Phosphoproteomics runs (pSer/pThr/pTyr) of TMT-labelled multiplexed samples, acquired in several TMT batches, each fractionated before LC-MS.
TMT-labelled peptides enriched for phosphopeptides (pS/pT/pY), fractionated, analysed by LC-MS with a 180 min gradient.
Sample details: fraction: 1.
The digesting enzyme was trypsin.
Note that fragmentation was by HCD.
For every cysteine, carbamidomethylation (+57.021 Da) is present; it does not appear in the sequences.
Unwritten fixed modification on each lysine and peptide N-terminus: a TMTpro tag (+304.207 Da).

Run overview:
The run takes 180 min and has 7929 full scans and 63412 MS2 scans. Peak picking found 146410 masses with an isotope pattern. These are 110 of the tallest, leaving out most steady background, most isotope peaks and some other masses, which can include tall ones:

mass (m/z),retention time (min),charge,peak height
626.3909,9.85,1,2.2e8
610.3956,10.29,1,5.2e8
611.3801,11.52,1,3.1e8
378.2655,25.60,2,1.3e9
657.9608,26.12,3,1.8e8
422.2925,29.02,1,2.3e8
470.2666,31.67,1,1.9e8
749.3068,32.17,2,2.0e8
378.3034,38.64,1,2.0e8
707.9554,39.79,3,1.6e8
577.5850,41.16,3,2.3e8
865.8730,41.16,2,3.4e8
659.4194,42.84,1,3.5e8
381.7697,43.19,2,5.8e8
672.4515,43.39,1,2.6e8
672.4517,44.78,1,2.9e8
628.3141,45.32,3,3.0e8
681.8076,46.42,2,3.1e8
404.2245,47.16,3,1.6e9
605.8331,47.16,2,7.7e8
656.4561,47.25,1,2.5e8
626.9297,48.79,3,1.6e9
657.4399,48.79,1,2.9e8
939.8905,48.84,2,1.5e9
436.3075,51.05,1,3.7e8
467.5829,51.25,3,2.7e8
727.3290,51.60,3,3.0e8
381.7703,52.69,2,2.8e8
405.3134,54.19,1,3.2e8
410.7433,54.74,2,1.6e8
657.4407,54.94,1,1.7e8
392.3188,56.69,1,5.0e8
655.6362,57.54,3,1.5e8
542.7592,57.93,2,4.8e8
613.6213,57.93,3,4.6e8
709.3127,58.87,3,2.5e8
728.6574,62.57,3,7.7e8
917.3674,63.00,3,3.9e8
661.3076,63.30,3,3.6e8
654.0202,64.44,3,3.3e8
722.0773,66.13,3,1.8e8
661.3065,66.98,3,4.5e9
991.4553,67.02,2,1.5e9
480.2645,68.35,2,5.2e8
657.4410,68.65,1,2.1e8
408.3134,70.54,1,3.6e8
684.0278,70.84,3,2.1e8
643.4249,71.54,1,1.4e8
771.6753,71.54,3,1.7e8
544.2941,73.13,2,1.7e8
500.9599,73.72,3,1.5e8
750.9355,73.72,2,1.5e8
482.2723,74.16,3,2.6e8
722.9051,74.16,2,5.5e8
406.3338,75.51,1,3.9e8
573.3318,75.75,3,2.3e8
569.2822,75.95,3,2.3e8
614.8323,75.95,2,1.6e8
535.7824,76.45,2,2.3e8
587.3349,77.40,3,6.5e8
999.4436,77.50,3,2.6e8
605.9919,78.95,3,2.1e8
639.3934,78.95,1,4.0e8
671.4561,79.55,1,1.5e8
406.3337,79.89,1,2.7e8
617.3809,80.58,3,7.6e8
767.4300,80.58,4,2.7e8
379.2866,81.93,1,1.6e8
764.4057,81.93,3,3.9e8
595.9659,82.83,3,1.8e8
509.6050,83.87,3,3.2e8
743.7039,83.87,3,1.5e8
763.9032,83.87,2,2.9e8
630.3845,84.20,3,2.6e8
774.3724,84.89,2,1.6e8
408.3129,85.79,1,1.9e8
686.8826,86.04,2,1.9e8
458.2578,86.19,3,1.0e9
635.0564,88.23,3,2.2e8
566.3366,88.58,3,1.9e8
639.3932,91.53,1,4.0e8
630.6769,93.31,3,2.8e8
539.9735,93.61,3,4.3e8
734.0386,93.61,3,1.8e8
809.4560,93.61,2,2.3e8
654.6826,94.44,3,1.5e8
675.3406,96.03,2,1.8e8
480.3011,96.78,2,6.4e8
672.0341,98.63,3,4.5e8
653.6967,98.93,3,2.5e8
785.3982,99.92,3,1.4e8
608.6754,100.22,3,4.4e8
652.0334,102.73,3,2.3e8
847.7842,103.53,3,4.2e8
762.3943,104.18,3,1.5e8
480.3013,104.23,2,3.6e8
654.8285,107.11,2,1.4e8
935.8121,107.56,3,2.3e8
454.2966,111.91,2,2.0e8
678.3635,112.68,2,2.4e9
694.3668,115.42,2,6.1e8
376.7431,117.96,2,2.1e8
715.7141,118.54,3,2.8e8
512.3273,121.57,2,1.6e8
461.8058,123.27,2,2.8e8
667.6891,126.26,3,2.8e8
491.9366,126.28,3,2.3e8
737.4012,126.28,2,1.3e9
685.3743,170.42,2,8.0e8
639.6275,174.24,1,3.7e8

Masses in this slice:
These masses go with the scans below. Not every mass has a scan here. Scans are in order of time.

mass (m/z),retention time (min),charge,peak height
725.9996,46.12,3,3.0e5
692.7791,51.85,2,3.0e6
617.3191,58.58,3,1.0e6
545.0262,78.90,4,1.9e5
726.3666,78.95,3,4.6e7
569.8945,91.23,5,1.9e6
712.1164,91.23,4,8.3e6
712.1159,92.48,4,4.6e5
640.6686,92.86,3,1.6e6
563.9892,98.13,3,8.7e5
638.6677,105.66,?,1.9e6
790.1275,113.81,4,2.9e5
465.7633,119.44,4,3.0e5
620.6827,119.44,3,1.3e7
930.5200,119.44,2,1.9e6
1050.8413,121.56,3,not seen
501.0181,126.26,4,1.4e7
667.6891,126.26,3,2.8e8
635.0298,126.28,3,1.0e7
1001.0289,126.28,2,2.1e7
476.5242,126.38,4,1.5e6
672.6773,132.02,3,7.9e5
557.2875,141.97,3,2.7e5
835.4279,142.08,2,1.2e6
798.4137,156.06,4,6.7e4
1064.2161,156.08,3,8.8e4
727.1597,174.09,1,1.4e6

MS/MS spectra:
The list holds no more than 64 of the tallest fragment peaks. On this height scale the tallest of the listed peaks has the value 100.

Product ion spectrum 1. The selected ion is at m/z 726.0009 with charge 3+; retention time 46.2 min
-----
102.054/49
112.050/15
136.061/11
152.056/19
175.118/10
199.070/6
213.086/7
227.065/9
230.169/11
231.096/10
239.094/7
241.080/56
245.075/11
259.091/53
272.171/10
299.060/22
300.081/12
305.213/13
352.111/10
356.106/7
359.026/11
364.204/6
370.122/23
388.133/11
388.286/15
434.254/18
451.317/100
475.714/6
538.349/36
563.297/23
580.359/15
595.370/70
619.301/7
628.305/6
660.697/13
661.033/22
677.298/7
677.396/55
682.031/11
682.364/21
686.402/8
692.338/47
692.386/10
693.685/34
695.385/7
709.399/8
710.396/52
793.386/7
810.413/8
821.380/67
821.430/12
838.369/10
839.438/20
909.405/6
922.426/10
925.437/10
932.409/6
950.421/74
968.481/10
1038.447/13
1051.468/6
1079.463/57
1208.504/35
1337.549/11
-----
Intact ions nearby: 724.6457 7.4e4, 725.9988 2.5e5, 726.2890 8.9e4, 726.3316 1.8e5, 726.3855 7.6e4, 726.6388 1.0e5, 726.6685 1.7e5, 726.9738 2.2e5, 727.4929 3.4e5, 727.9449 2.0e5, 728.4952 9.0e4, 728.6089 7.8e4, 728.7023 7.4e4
Suggested sequence: EEEEEEEEEDGSK, 0.99
Ions assigned:
451.317  y1
950.421  b5
595.370  y3
821.380  b4
1079.463  b6
241.080  internal EE-18
259.091  internal EE
710.396  y4
102.054  Imm-E
692.338  b3
538.349  y2
1208.504  b7
563.297  b2
370.122  internal EEE-18
839.438  y5
434.254  b1
305.213  tag ion
821.430  y5-18
388.133  internal EEE
245.075  internal ED
1337.549  b8
692.386  y4-18
231.096  internal EE-28
922.426  a5
968.481  y6
227.065  internal ED-18
793.386  a4
932.409  b5-18
1051.468  a6

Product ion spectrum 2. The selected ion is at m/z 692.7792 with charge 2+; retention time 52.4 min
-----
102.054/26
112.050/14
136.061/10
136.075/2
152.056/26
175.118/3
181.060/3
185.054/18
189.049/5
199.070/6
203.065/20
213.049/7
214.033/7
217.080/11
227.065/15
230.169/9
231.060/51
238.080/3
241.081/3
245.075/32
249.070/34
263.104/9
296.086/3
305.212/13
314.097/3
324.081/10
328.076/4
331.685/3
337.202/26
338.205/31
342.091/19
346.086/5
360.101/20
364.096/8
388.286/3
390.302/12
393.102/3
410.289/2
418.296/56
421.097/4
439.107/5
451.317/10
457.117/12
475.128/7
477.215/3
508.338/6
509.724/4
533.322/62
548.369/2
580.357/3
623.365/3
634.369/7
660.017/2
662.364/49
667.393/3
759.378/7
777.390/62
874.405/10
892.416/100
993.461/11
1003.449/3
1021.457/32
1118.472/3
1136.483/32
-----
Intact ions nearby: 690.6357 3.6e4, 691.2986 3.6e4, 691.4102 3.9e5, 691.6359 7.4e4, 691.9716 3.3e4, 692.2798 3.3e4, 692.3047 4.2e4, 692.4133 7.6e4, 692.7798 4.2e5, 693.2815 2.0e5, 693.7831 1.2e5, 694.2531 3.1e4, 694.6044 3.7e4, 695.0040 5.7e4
Suggested sequence: LDEDDEDDD, 0.99
Ions assigned:
892.416  b5
777.390  b4
533.322  b2
418.296  b1
231.060  y2-18
662.364  b3
249.070  y2
245.075  internal DE
1136.483  b7
1021.457  b6
102.054  Imm-E
360.101  internal DED
342.091  internal DED-18
227.065  internal DE-18
305.212  tag ion
390.302  a1
993.461  a6
217.080  internal DE-28
874.405  b5-18
364.096  y3
634.369  a3
475.128  y4-18
759.378  b4-18
346.086  y3-18
1118.472  b7-18
1003.449  b6-18

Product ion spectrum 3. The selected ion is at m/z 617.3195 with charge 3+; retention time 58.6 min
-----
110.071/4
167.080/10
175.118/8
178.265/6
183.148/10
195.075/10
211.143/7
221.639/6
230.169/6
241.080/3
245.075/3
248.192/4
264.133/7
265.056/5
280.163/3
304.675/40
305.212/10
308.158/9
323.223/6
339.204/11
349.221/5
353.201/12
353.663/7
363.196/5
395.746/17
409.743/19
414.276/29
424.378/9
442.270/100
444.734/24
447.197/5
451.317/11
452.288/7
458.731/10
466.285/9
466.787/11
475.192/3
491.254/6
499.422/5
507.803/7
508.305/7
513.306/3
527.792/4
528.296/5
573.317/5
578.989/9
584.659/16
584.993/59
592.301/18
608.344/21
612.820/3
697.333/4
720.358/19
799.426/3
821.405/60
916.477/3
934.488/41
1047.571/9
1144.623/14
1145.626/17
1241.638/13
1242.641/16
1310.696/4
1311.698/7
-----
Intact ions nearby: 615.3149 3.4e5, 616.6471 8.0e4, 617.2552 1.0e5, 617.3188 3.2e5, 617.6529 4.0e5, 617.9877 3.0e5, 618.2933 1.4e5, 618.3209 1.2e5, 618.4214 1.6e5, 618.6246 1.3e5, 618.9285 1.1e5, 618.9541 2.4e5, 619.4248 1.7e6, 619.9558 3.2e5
Suggested sequence: HPS[Phospho]PLLTQTQTSR, 0.99
Ions assigned:
442.270  b1
821.405  y7
934.488  y8
304.675  b3-98(2+)
414.276  a1
608.344  b3-98
720.358  y6
409.743  b5-98(2+)
592.301  y5
1145.626  y10 isotope
584.659  parent-98(3+)
1144.623  y10
353.201  b4-98(2+)
466.787  b6-98(2+) isotope
305.212  tag ion
183.148  internal PL-28
458.731  b5(2+)
1047.571  y9
466.285  b6-98(2+)
175.118  y1
353.663  b3(2+)
211.143  internal PL
1311.698  y12-98 isotope
221.639  b1(2+)
491.254  y4
265.056  internal PS[Phospho]
363.196  y3
110.071  Imm-H
1310.696  y12-98
916.477  y8-18
475.192  internal PS[Phospho]PL

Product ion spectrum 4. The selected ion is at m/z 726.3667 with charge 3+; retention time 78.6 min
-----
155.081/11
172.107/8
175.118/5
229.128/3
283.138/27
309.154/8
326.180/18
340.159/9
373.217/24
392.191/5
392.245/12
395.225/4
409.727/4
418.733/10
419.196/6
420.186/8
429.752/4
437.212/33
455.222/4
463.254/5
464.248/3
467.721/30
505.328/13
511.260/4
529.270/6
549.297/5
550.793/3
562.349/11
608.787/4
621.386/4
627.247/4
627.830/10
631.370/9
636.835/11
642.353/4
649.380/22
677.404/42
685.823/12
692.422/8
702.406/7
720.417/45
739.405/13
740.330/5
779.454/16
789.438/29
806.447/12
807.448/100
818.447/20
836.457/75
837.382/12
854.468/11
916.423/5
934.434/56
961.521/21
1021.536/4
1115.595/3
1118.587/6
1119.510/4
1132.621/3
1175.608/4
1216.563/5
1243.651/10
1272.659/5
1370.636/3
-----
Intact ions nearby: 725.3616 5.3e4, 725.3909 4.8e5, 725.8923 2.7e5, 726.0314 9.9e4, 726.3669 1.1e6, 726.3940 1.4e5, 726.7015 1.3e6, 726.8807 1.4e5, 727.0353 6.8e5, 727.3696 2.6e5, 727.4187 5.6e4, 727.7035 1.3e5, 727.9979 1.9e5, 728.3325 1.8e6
Suggested sequence: SIGSASPGPGQPPLSS[Phospho]PTR, 0.60; alternatively SLGSASPGPGQPPLSS[Phospho]PTR, 0.30; alternatively SIGSASPGPGQPPLS[Phospho]SPTR, 0.10
Ions assigned for the first candidate:
807.448  b6
836.457  y8-98
934.434  y8
720.417  b5
437.212  internal PGPGQ
467.721  y8(2+)
789.438  b6-18
283.138  internal PGQ
373.217  y3
649.380  b4
961.521  b8
779.454  a6
739.405  y7-98
505.328  b2
837.382  y7
392.245  b1
685.823  y13(2+)
562.349  b3
636.835  y13-98(2+)
155.081  internal PG
418.733  y8-98(2+)
1243.651  b11
340.159  internal GPGQ
631.370  b4-18
692.422  a5
309.154  internal PGPG
702.406  b5-18
1118.587  y11-98
419.196  y7(2+)
529.270  y5-98
740.330  y6
1272.659  y13-98
916.423  y8-18
175.118  y1
1216.563  y11
1175.608  y12-98
1021.536  y10-98
608.787  y11(2+)
642.353  y6-98
1119.510  y10
395.225  internal PPLS
621.386  a4
627.247  y5
1370.636  y13
1115.595  b10

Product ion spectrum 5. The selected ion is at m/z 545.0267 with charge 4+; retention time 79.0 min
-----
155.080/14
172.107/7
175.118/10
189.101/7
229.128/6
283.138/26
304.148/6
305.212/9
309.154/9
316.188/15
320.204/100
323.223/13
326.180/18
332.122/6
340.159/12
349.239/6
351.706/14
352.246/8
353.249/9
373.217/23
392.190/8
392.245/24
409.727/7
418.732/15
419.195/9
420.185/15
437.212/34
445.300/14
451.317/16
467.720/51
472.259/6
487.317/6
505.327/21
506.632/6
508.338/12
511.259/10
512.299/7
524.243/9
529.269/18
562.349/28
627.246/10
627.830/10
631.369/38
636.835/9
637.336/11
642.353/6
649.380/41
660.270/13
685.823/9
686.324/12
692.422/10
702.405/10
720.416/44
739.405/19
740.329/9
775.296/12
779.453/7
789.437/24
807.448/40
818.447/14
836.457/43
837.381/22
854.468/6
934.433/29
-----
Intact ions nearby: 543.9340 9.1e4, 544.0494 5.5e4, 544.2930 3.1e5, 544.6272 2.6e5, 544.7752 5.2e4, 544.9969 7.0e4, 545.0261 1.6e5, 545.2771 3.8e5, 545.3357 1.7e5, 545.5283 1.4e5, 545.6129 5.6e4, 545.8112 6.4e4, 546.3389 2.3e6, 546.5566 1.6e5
Suggested sequence: SIGSASPGPGQPPLSS[Phospho]PTR, 0.80; alternatively SIGSASPGPGQPPLS[Phospho]SPTR, 0.10; alternatively SLGSASPGPGQPPLS[Phospho]SPTR, 0.05
Ions assigned for the first candidate:
467.720  y8(2+)
720.416  b5
836.457  y8-98
649.380  b4
807.448  b6
631.369  b4-18
437.212  internal PGPGQ
934.433  y8
562.349  b3
283.138  internal PGQ
392.245  b1
789.437  b6-18
373.217  y3
837.381  y7
505.327  b2
739.405  y7-98
529.269  y5-98
418.732  y8-98(2+)
155.080  internal PG
340.159  internal GPGQ
686.324  y13(2+) isotope
637.336  y13-98(2+) isotope
627.246  y5
702.405  b5-18
692.422  a5
175.118  y1
685.823  y13(2+)
636.835  y13-98(2+)
309.154  internal PGPG
305.212  tag ion
419.195  y7(2+)
740.329  y6
779.453  a6
642.353  y6-98
487.317  b2-18

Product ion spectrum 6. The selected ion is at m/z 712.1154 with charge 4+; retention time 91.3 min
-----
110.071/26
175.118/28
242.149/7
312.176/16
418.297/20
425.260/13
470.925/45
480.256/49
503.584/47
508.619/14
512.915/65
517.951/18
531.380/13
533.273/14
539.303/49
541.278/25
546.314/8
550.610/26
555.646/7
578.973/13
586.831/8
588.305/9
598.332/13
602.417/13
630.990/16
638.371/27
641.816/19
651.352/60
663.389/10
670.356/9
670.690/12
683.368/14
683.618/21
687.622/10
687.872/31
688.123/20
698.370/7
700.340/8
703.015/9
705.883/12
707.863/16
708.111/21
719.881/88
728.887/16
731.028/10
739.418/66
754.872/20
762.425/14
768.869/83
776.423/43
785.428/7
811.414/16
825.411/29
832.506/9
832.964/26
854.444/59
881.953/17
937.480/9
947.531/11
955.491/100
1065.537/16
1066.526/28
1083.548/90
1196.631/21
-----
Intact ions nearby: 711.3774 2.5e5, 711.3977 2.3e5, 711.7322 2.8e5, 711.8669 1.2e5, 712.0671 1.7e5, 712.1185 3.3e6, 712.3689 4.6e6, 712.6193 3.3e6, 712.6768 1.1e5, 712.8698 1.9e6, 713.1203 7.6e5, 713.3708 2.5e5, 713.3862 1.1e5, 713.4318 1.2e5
Suggested sequence: ILATEDRS[Phospho]EHLIQTDTVNLHR, 0.98
Ions assigned:
955.491  y8
1083.548  y9
719.881  b10-98(2+)
768.869  b10(2+)
739.418  y6
512.915  b10(3+)
651.352  b9-98(2+)
854.444  y7
539.303  y4
776.423  b11-98(2+)
825.411  b11(2+)
175.118  y1
1066.526  y9-17
638.371  y5
550.610  b11(3+)
832.964  b12-98(2+)
110.071  Imm-H
1196.631  y10
708.111  parent-17(4+) isotope
418.297  b1
881.953  b12(2+)
312.176  y2
1065.537  y9-18
630.990  b13(3+)
707.863  parent-17(4+)
533.273  y9-18(2+)
531.380  b2
425.260  y3
602.417  b3
947.531  b6
687.622  parent-98(4+)
832.506  b5
588.305  b12(3+)
703.015  b15(3+)
937.480  y8-18
586.831  b8-98(2+)
700.340  b9(2+)
242.149  internal IQ

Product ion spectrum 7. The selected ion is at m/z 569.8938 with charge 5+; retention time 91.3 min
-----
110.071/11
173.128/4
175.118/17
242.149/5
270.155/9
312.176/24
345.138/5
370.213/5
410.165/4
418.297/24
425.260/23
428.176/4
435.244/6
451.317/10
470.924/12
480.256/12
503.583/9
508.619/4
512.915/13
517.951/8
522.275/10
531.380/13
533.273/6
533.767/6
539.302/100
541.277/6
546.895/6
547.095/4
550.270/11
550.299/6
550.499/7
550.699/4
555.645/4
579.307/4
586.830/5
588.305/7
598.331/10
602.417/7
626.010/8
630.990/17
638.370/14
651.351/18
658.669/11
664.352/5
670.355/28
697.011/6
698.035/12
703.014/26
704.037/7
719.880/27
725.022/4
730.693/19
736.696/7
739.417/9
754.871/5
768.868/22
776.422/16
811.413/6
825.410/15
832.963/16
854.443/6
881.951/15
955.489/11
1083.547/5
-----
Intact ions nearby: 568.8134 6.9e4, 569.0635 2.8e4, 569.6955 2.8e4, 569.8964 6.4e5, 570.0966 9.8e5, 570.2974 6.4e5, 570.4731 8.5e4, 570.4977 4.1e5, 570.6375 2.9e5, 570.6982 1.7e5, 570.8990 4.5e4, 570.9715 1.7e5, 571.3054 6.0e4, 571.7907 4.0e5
Same neutral mass as scan 6, at another charge and at about the same time. Recurring here: that scan's y2, y3, y4, y5, y6, y7, y8 and y9.
Suggested sequence: ILATEDRS[Phospho]EHLIQTDTVNLHR, 0.75; alternatively ILAT[Phospho]EDRSEHLIQTDTVNLHR, 0.20
Ions assigned for the first candidate:
539.302  y4
719.880  b10-98(2+)
703.014  b15(3+)
418.297  b1
312.176  y2
425.260  y3
768.868  b10(2+)
651.351  b9-98(2+)
630.990  b13(3+)
175.118  y1
776.422  b11-98(2+)
832.963  b12-98(2+)
881.951  b12(2+)
825.410  b11(2+)
638.370  y5
512.915  b10(3+)
531.380  b2
110.071  Imm-H
955.489  y8
522.275  y4-17
739.417  y6
270.155  y4(2+)
602.417  b3
736.696  b16(3+)
550.499  parent-98(5+) isotope
588.305  b12(3+)
533.767  y9-17(2+)
533.273  y9-18(2+)
854.443  y7
550.299  parent-98(5+)
1083.547  y9
370.213  y6(2+)
586.830  b8-98(2+)
242.149  internal IQ
345.138  internal QTD
550.699  parent-98(5+) 2nd isotope

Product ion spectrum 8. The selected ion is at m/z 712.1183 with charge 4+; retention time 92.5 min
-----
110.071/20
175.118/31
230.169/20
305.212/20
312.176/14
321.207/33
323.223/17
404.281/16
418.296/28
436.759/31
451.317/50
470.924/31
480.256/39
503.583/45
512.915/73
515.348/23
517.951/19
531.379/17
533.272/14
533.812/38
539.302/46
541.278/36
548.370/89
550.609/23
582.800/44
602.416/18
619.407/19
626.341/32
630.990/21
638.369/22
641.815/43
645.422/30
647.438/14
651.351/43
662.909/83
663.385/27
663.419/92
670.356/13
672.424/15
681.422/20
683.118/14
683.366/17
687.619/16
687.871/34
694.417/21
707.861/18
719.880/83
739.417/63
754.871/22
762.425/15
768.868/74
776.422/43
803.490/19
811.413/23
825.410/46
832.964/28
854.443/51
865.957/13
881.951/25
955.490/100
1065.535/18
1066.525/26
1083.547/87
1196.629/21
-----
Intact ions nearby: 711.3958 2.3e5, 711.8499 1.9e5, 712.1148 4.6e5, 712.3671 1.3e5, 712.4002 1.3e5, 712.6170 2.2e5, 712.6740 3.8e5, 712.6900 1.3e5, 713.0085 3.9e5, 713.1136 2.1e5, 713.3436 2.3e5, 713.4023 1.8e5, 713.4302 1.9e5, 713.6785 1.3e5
Suggested sequence: ILATEDRS[Phospho]EHLIQTDTVNLHR, 0.50; alternatively ILAT[Phospho]EDRSEHLIQTDTVNLHR, 0.45
Ions assigned for the first candidate:
955.490  y8
1083.547  y9
719.880  b10-98(2+)
768.868  b10(2+)
512.915  b10(3+)
739.417  y6
854.443  y7
539.302  y4
825.410  b11(2+)
651.351  b9-98(2+)
776.422  b11-98(2+)
687.871  parent-98(4+) isotope
175.118  y1
832.964  b12-98(2+)
418.296  b1
1066.525  y9-17
881.951  b12(2+)
550.609  b11(3+)
638.369  y5
630.990  b13(3+)
1196.629  y10
110.071  Imm-H
305.212  tag ion
707.861  parent-17(4+)
602.416  b3
1065.535  y9-18
531.379  b2
687.619  parent-98(4+)
312.176  y2
533.272  y9-18(2+)

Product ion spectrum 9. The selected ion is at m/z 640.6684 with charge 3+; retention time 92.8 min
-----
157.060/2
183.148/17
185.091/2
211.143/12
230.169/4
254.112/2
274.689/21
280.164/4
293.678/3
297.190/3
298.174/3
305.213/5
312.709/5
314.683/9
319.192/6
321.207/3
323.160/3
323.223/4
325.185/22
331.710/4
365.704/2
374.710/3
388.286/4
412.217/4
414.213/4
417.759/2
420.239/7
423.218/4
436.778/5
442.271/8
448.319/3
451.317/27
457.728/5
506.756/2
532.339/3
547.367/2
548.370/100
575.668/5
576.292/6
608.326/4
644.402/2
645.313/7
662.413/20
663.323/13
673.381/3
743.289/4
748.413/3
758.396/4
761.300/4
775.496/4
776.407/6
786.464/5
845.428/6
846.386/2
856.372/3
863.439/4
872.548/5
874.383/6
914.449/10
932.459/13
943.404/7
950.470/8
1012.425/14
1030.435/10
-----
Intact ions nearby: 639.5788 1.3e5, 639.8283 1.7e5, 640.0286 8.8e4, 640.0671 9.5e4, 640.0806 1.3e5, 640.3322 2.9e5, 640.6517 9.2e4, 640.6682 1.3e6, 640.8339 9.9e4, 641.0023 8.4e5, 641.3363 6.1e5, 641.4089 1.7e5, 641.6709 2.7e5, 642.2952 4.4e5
Suggested sequence: DS[Phospho]SSLSSPLNPK, 0.60; alternatively DSS[Phospho]SLSSPLNPK, 0.35
Ions assigned for the first candidate:
548.370  y2
451.317  y1
325.185  internal PLN
274.689  y2(2+)
662.413  y3
183.148  internal PL-28
663.323  b4-98
211.143  internal PL
1030.435  b7-18
950.470  b7-98
943.404  b6-18
420.239  b1
776.407  b5-98
576.292  b3-98
874.383  b5
305.213  tag ion
436.778  y5(2+)
872.548  y5
761.300  b4
331.710  y3(2+)
280.164  internal SPL-18
863.439  b6-98
775.496  y4
412.217  internal SPLN
743.289  b4-18
856.372  b5-18
298.174  internal SPL
185.091  internal SP
644.402  y3-18
846.386  a5

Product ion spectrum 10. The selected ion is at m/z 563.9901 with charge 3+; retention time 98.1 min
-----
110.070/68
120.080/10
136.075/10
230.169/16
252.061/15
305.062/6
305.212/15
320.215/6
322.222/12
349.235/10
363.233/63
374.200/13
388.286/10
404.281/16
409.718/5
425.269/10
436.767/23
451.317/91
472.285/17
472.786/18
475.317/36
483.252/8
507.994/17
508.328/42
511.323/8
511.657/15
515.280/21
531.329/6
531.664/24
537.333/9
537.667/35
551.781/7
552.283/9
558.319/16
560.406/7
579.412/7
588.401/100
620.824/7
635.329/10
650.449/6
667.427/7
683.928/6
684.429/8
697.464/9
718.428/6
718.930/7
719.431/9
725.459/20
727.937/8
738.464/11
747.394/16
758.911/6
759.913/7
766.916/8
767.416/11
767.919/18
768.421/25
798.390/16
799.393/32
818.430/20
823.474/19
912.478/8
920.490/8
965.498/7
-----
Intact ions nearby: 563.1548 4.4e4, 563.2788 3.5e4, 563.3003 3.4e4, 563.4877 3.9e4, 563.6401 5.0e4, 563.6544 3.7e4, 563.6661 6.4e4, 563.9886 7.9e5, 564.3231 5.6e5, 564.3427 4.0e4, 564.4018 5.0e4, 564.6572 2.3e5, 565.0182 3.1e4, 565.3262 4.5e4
Suggested sequence: no confident match

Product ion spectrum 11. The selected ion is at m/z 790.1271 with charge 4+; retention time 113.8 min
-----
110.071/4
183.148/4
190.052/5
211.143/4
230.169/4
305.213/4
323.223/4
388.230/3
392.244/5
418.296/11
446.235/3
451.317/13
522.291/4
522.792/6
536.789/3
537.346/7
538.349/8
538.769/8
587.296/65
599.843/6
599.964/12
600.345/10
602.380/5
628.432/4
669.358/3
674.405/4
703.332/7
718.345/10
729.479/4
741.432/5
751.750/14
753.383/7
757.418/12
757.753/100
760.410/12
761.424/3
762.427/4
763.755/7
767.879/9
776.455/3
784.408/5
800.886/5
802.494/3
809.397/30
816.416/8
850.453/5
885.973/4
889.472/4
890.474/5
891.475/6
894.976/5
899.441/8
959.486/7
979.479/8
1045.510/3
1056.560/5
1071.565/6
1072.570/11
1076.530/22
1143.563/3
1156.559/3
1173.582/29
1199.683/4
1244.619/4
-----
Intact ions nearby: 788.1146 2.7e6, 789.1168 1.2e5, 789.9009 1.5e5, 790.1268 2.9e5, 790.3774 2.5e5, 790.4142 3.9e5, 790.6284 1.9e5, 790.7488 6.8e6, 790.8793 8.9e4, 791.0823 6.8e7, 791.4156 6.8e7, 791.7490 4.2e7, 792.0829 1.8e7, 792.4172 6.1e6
Suggested sequence: SPLLSAS[Phospho]HSGNVT[Phospho]PTAPPYLQESSPR, 0.45; alternatively SPLLSASHS[Phospho]GNVT[Phospho]PTAPPYLQESSPR, 0.45
Ions assigned for the first candidate:
587.296  y10(2+)
809.397  b13-98(2+)
1173.582  y10
1076.530  y9
718.345  b11(2+)
767.879  b12(2+)
538.769  y9(2+)
816.416  y7
979.479  y8
703.332  y6
392.244  b1
602.380  b3
110.071  Imm-H
305.213  tag ion
1244.619  y11
446.235  y4
669.358  b11-98(2+)
802.494  b5
1156.559  y10-17

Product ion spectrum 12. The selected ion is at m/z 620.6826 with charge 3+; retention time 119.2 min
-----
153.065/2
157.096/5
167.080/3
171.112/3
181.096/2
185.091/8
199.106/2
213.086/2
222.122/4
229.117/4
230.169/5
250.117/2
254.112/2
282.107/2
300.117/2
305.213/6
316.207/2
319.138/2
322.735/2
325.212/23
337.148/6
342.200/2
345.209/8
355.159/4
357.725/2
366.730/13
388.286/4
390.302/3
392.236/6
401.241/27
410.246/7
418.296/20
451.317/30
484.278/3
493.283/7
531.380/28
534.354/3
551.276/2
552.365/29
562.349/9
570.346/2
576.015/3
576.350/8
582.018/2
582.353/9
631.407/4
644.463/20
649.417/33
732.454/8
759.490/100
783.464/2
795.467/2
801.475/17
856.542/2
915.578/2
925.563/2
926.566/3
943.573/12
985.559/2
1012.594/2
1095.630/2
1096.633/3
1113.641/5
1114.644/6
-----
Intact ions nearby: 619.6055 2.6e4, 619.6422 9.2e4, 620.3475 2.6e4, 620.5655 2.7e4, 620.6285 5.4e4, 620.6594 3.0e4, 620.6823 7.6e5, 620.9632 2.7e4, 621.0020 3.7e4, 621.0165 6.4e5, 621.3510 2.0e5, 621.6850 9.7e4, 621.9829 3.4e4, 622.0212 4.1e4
Suggested sequence: LLLDPSST[Phospho]PTK, 0.95
Ions assigned:
759.490  b4
649.417  y3
451.317  y1
552.365  y2
531.380  b2
325.212  y3(2+)
418.296  b1
644.463  b3
366.730  y4-98(2+)
943.573  b6
732.454  y4-98
185.091  internal PS
410.246  y5-98(2+)
1114.644  b8-98 isotope
305.213  tag ion
1113.641  b8-98
157.096  internal PS-28
631.407  y3-18
229.117  internal LD
390.302  a1
167.080  internal PS-18
171.112  internal PT-28
534.354  y2-18
199.106  internal PT
925.563  b6-18
551.276  y7(2+)
181.096  internal PT-18
915.578  a6
342.200  internal LLD
282.107  internal DPS-18
1012.594  b7-18
316.207  y3-18(2+)
856.542  b5
300.117  internal DPS
213.086  internal DP

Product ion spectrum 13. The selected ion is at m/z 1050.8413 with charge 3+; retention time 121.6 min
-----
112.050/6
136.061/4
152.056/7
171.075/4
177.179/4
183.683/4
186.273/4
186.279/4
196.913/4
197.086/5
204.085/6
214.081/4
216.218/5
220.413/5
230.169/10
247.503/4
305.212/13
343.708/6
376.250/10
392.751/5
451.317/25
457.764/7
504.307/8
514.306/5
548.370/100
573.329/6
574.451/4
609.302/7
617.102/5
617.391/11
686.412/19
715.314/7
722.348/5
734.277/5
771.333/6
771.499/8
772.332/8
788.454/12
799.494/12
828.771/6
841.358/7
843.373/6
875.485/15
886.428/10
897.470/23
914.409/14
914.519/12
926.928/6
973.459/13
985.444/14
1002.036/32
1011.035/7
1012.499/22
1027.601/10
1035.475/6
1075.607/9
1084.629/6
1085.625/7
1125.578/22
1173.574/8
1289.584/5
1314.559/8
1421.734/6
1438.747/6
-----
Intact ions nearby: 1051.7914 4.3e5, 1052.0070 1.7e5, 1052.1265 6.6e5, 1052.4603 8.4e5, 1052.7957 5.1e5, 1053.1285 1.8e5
Suggested sequence: AQS[Phospho]LIDLGSSSSTSSTASLSGNS[Phospho]PK, 0.99
Ions assigned:
548.370  y2
451.317  y1
897.470  b5
1125.578  b7
1012.499  b6
686.412  b4-98
875.485  y6-98
973.459  y6
305.212  tag ion
914.519  b6-98
799.494  b5-98
788.454  y5-98
617.391  y3-98
886.428  y5
376.250  b1
1027.601  b7-98
1075.607  y8-98
504.307  b2
1173.574  y8
1085.625  b8-98 isotope
1084.629  b8-98
1421.734  y12-98
573.329  b3-98

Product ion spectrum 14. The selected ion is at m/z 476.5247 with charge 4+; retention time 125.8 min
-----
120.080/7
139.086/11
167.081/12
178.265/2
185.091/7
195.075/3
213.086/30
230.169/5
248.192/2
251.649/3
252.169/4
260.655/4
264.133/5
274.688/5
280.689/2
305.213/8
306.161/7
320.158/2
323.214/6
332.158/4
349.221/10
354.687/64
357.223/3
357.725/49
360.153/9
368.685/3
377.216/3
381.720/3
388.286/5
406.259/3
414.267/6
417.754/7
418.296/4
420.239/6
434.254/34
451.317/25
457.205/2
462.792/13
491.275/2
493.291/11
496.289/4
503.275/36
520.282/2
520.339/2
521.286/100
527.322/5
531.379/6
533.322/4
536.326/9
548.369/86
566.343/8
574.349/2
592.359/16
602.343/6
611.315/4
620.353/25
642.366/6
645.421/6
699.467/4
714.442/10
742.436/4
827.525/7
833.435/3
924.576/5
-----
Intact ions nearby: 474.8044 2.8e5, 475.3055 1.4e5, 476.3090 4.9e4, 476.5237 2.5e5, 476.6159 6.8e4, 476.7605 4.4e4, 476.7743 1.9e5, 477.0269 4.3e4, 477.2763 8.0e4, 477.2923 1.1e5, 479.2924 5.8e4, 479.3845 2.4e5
Suggested sequence: ESVPDFPLS[Dehydrated]PPK, 0.90
Ions assigned:
521.286  b2
548.369  y2
357.725  y4(2+)
503.275  b2-18
434.254  b1
213.086  internal PD
620.353  b3
451.317  y1
592.359  a3
462.792  y6(2+)
167.081  internal S[Dehydrated]P
139.086  internal S[Dehydrated]P-28
493.291  a2
714.442  y4
360.153  internal PDF
536.326  y7(2+)
305.213  tag ion
120.080  Imm-F
827.525  y5
185.091  internal PD-28
645.421  y3
602.343  b3-18
323.214  y3(2+)
642.366  y9(2+)
414.267  y5(2+)
274.688  y2(2+)
527.322  y7-18(2+)
924.576  y6
264.133  internal S[Dehydrated]PP
406.259  a1
377.216  internal PLS[Dehydrated]P
457.205  internal PDFP

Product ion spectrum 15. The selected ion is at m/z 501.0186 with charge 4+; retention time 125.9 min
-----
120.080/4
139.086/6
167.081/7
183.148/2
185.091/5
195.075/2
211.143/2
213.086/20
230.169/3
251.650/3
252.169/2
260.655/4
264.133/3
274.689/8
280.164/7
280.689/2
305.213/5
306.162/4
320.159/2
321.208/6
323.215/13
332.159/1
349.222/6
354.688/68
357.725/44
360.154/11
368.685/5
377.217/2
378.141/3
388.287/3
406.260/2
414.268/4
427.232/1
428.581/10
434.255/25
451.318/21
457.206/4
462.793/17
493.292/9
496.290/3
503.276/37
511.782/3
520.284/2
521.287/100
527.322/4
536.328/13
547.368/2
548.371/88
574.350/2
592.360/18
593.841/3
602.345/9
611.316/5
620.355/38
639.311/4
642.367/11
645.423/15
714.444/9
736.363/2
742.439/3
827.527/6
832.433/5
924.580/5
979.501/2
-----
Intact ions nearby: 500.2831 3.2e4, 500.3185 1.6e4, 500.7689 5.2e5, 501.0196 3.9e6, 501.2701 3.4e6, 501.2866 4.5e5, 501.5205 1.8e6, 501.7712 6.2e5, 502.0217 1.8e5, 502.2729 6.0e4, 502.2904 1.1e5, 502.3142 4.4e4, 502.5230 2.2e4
Against scan 14, this peptide measures about 97.98 Da heavier. The peaks in common include that scan's b1, b2, b3, y1, y2, y2(2+), y3 and y3(2+). Moved by the same mass, divided by the ion's charge: that scan's y6(2+) to 511.782.
Suggested sequence: ESVPDFPLS[Phospho]PPK, 0.99
Ions assigned:
521.287  b2
548.371  y2
357.725  y4-98(2+)
620.355  b3
503.276  b2-18
434.255  b1
451.318  y1
213.086  internal PD
592.360  a3
462.793  y6-98(2+)
645.423  y3
323.215  y3(2+)
536.328  y7-98(2+)
642.367  y9-98(2+)
360.154  internal PDF
602.345  b3-18
493.292  a2
714.444  y4-98
274.689  y2(2+)
827.527  y5-98
305.213  tag ion
832.433  b5
924.580  y6-98
185.091  internal PD-28
120.080  Imm-F
414.268  y5-98(2+)
457.206  internal PDFP
511.782  y6(2+)
593.841  y8-98(2+)
378.141  internal PLS[Phospho]
979.501  b6
406.260  a1
183.148  internal PL-28
211.143  internal PL

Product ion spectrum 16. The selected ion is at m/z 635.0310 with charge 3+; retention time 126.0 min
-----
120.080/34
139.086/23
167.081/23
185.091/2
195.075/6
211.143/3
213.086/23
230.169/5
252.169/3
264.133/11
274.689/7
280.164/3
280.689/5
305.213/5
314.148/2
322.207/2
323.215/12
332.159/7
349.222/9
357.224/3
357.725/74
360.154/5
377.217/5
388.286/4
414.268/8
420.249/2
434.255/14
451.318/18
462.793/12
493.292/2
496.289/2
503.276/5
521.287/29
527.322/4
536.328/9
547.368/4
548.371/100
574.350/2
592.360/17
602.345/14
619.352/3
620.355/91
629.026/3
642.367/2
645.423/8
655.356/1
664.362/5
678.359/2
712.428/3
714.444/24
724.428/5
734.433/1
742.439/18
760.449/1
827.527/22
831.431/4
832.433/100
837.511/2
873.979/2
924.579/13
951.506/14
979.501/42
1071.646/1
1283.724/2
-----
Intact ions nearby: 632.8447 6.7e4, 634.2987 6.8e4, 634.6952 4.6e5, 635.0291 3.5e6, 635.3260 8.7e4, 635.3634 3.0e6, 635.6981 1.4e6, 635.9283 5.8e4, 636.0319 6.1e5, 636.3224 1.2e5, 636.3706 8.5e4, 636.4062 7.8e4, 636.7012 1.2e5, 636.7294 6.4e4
The same neutral mass as scan 14, in a different charge state and at about the same time. Recurring here: scan 14's y4, y4(2+), y5, y5(2+), y6, y6(2+), y7(2+) and y9(2+).
Suggested sequence: ESVPDFPLS[Dehydrated]PPK, 0.90
Ions assigned:
548.371  y2
832.433  b5
620.355  b3
357.725  y4(2+)
979.501  b6
120.080  Imm-F
521.287  b2
714.444  y4
139.086  internal S[Dehydrated]P-28
213.086  internal PD
167.081  internal S[Dehydrated]P
827.527  y5
451.318  y1
592.360  a3
602.345  b3-18
951.506  a6
434.255  b1
924.579  y6
462.793  y6(2+)
323.215  y3(2+)
264.133  internal S[Dehydrated]PP
536.328  y7(2+)
414.268  y5(2+)
645.423  y3
274.689  y2(2+)
360.154  internal PDF
377.217  internal PLS[Dehydrated]P
503.276  b2-18
305.213  tag ion
527.322  y7-18(2+)
629.026  parent-18(3+)
280.164  internal PLS[Dehydrated]
211.143  internal PL
185.091  internal PD-28
642.367  y9(2+)
1283.724  y9
493.292  a2
1071.646  y7

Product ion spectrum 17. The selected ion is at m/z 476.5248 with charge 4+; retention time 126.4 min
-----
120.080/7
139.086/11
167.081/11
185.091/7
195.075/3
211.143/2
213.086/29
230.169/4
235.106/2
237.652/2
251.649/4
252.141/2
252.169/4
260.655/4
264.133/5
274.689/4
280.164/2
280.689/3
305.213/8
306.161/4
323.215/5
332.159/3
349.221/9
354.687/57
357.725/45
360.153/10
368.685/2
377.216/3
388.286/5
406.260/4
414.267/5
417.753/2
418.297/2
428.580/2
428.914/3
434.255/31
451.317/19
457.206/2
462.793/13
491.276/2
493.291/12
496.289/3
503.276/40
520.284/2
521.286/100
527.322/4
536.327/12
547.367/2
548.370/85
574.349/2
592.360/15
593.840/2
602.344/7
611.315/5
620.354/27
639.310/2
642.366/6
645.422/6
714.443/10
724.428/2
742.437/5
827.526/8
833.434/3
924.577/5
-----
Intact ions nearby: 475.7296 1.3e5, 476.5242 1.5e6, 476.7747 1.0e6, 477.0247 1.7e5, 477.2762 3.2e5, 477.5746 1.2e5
The same precursor as scan 14. Recurring here: scan 14's y4, y4(2+), y5, y5(2+), y6, y6(2+), y7(2+) and y9(2+).
Suggested sequence: ESVPDFPLS[Dehydrated]PPK, 0.90
Ions assigned:
521.286  b2
548.370  y2
357.725  y4(2+)
503.276  b2-18
434.255  b1
213.086  internal PD
620.354  b3
451.317  y1
592.360  a3
462.793  y6(2+)
536.327  y7(2+)
493.291  a2
139.086  internal S[Dehydrated]P-28
167.081  internal S[Dehydrated]P
360.153  internal PDF
714.443  y4
305.213  tag ion
827.526  y5
602.344  b3-18
120.080  Imm-F
185.091  internal PD-28
645.422  y3
642.366  y9(2+)
323.215  y3(2+)
264.133  internal S[Dehydrated]PP
924.577  y6
414.267  y5(2+)
274.689  y2(2+)
527.322  y7-18(2+)
406.260  a1
377.216  internal PLS[Dehydrated]P
457.206  internal PDFP
211.143  internal PL
639.310  internal PDFPLS[Dehydrated]
593.840  y8(2+)
280.164  internal PLS[Dehydrated]

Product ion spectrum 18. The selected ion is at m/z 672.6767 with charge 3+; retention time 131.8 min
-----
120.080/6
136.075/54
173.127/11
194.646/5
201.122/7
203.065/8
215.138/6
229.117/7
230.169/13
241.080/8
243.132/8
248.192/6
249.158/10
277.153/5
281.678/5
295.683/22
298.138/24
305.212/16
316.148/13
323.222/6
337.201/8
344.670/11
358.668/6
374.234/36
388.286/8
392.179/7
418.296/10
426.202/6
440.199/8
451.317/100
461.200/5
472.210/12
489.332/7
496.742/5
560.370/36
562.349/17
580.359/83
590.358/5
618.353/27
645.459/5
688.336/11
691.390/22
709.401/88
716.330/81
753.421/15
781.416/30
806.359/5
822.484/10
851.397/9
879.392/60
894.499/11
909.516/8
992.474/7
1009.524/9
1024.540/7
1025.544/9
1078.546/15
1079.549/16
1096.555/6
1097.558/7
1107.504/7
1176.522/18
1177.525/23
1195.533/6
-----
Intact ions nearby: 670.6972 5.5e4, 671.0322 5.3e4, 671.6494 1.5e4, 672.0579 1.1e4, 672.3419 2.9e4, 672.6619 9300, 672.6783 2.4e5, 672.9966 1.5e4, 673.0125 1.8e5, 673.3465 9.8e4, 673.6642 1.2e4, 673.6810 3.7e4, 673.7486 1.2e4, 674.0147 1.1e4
Suggested sequence: S[Phospho]PFYLDSLEEK, 0.99
Ions assigned:
451.317  y1
709.401  y3
580.359  y2
716.330  b3
879.392  b4
136.075  Imm-Y
781.416  b4-98
618.353  b3-98
298.138  internal LDS-18
1177.525  b7-18 isotope
691.390  y3-18
1176.522  b7-18
562.349  y2-18
305.212  tag ion
316.148  internal LDS
472.210  b1
894.499  b5-98
173.127  internal SL-28
688.336  a3
822.484  y4
249.158  internal YL-28
851.397  a4
1025.544  y6 isotope
1009.524  b6-98
243.132  internal LE
203.065  internal DS
909.516  y5
1024.540  y6
992.474  b5
1107.504  b6
229.117  internal LD
201.122  internal SL
1097.558  b7-98 isotope
392.179  internal YLD
120.080  Imm-F
215.138  internal LE-28
1096.555  b7-98
277.153  internal YL
281.678  y2-18(2+)

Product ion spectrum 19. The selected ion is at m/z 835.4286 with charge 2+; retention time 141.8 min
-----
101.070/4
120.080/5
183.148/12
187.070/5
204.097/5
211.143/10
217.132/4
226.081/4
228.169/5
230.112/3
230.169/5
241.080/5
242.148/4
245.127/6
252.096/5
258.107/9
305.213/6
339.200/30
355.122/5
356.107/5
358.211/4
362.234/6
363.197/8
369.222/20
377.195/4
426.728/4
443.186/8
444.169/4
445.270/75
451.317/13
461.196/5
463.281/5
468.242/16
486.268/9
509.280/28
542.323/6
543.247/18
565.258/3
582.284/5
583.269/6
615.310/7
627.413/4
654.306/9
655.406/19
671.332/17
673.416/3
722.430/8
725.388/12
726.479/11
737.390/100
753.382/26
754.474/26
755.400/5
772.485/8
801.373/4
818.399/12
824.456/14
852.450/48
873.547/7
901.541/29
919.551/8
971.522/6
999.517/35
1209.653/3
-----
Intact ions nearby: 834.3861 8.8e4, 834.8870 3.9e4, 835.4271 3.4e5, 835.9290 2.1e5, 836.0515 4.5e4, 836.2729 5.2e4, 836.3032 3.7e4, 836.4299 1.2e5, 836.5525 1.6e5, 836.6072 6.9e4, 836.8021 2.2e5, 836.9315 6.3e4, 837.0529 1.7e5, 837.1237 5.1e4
Suggested sequence: GT[Phospho]PLVFPLQENA, 0.99
Ions assigned:
445.270  b2-98
852.450  b5
999.517  b6
339.200  internal PLQ
901.541  b6-98
753.382  b4
754.474  b5-98
655.406  b4-98
543.247  b2
671.332  y6
468.242  internal PLQE
824.456  a5
818.399  y7
183.148  internal PL-28
725.388  a4
211.143  internal PL
258.107  internal QE
486.268  internal FPLQ
654.306  y6-17
443.186  y4-18
362.234  b1
245.127  internal FP
971.522  a6
542.323  b3-98
305.213  tag ion
582.284  internal PLQEN
187.070  y2-17
204.097  y2
120.080  Imm-F
461.196  y4
801.373  y7-17
101.070  Imm-Q
217.132  internal FP-28
358.211  internal FPL
444.169  y4-17
242.148  internal LQ
230.112  internal QE-28
1209.653  b8

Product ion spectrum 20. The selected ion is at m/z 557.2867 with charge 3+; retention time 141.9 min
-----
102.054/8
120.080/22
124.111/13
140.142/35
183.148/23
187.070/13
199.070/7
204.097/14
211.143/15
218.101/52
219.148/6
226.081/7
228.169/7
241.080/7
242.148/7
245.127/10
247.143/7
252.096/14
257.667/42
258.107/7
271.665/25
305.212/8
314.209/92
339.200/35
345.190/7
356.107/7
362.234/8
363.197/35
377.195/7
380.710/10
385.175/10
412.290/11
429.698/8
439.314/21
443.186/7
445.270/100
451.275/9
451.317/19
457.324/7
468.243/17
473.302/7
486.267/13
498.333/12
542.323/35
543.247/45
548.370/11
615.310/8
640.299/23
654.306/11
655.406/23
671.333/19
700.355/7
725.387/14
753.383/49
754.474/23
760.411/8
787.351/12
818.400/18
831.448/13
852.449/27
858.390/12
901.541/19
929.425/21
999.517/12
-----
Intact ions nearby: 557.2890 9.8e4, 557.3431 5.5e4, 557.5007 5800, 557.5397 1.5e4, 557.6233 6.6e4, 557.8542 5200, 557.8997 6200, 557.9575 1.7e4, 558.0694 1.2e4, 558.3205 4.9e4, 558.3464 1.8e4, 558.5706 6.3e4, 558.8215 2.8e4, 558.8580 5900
Same neutral mass as scan 19, at another charge and at about the same time. The peaks in common include that scan's b1, b2, b4, b5, b6, y2, y6 and y7.
Suggested sequence: GT[Phospho]PLVFPLQENA, 0.99
Ions assigned:
445.270  b2-98
753.383  b4
543.247  b2
339.200  internal PLQ
542.323  b3-98
852.449  b5
754.474  b5-98
655.406  b4-98
640.299  b3
120.080  Imm-F
671.333  y6
901.541  b6-98
818.400  y7
468.243  internal PLQE
725.387  a4
204.097  y2
486.267  internal FPLQ
187.070  y2-17
999.517  b6
654.306  y6-17
362.234  b1
102.054  Imm-E
305.212  tag ion
443.186  y4-18

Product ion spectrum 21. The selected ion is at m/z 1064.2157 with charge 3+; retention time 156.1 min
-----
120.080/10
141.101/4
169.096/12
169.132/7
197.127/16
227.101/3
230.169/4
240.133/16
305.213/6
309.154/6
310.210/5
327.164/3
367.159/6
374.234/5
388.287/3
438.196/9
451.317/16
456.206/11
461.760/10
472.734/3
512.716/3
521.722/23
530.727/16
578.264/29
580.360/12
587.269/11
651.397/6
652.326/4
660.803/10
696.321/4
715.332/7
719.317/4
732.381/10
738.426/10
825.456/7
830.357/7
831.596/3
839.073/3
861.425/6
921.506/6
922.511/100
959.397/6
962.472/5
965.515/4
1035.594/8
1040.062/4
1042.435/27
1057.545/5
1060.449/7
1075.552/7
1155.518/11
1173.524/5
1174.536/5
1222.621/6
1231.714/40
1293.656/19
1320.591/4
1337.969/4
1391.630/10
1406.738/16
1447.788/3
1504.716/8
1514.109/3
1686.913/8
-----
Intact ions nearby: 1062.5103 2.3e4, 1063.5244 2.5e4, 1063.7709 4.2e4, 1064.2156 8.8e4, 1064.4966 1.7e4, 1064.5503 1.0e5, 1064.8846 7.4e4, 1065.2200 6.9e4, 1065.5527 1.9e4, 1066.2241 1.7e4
Suggested sequence: S[Phospho]GSVDETLFALPAASEPVIPSSAEK, 0.85; alternatively SGS[Phospho]VDETLFALPAASEPVIPSSAEK, 0.10
Ions assigned for the first candidate:
922.511  y6
1231.714  y9
1042.435  b7-18
1293.656  b10-98
451.317  y1
197.127  internal PV
240.133  internal PAA
1406.738  b11-98
580.360  y2
169.096  internal PA
456.206  internal PAASE
1155.518  b8-18
461.760  y6(2+)
732.381  b5-98
1391.630  b10
738.426  y4
120.080  Imm-F
1035.594  y7
1686.913  y14
1504.716  b11
715.332  b4
825.456  y5
830.357  b5
1060.449  b7
169.132  internal PV-28
1075.552  b8-98
959.397  b6
651.397  y3
305.213  tag ion
1222.621  b9-98
861.425  b6-98
1174.536  b8 isotope
310.210  internal PVI
1173.524  b8
962.472  b7-98
1320.591  b9
141.101  internal PA-28
1447.788  y11
327.164  internal PAAS
227.101  internal EP

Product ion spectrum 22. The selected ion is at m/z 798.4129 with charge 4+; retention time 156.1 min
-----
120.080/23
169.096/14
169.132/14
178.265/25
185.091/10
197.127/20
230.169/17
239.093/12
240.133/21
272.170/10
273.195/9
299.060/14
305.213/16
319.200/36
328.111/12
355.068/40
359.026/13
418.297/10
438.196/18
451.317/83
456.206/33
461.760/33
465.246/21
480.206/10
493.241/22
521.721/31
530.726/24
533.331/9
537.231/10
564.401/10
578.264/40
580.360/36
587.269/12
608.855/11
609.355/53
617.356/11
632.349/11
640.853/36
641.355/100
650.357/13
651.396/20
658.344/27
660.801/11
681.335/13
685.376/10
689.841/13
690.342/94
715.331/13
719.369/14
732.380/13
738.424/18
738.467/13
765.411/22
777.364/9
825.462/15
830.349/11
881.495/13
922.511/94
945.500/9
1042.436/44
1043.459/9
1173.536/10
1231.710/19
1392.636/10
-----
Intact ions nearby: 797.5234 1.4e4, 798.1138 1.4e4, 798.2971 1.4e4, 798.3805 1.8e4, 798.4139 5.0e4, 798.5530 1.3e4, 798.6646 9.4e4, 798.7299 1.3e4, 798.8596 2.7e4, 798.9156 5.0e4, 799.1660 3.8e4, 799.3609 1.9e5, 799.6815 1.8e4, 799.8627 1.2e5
The same neutral mass as scan 21, in a different charge state and at about the same time. A modification may sit on another residue here, which would move the fragments between the two sites. Recurring here: scan 21's y1, y2, y3, y4, y5, y6, y6(2+) and y9.
Suggested sequence: SGS[Phospho]VDETLFALPAASEPVIPSSAEK, 0.70; alternatively S[Phospho]GSVDETLFALPAASEPVIPSSAEK, 0.20
Ions assigned for the first candidate:
922.511  y6
451.317  y1
1042.436  b7-18
580.360  y2
461.760  y6(2+)
456.206  internal PAASE
120.080  Imm-F
240.133  internal PAA
651.396  y3
1231.710  y9
738.424  y4
305.213  tag ion
825.462  y5
715.331  b4
732.380  b5-98
830.349  b5
617.356  b4-98
1173.536  b8

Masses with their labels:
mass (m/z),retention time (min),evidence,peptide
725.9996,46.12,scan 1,EEEEEEEEEDGSK
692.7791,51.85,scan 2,LDEDDEDDD
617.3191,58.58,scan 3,HPS[Phospho]PLLTQTQTSR
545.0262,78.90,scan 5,SIGSASPGPGQPPLSS[Phospho]PTR (site uncertain)
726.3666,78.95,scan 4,SIGSASPGPGQPPLSS[Phospho]PTR (site uncertain)
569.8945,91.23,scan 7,ILATEDRS[Phospho]EHLIQTDTVNLHR (site uncertain)
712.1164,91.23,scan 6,ILATEDRS[Phospho]EHLIQTDTVNLHR
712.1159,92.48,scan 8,ILATEDRS[Phospho]EHLIQTDTVNLHR (site uncertain)
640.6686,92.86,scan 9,DS[Phospho]SSLSSPLNPK (site uncertain)
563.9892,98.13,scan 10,unknown
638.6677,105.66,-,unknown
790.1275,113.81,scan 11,SPLLSAS[Phospho]HSGNVT[Phospho]PTAPPYLQESSPR (site uncertain)
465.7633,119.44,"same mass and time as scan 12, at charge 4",LLLDPSST[Phospho]PTK
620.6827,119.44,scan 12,LLLDPSST[Phospho]PTK
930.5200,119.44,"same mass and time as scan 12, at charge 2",LLLDPSST[Phospho]PTK
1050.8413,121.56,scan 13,AQS[Phospho]LIDLGSSSSTSSTASLSGNS[Phospho]PK
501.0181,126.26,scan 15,ESVPDFPLS[Phospho]PPK
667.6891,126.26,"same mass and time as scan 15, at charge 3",ESVPDFPLS[Phospho]PPK
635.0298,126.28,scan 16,ESVPDFPLS[Dehydrated]PPK
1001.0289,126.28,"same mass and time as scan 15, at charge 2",ESVPDFPLS[Phospho]PPK
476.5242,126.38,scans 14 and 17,ESVPDFPLS[Dehydrated]PPK
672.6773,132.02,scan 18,S[Phospho]PFYLDSLEEK
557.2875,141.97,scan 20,GT[Phospho]PLVFPLQENA
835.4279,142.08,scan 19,GT[Phospho]PLVFPLQENA
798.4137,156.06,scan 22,SGS[Phospho]VDETLFALPAASEPVIPSSAEK (site uncertain)
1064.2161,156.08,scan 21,S[Phospho]GSVDETLFALPAASEPVIPSSAEK (site uncertain)
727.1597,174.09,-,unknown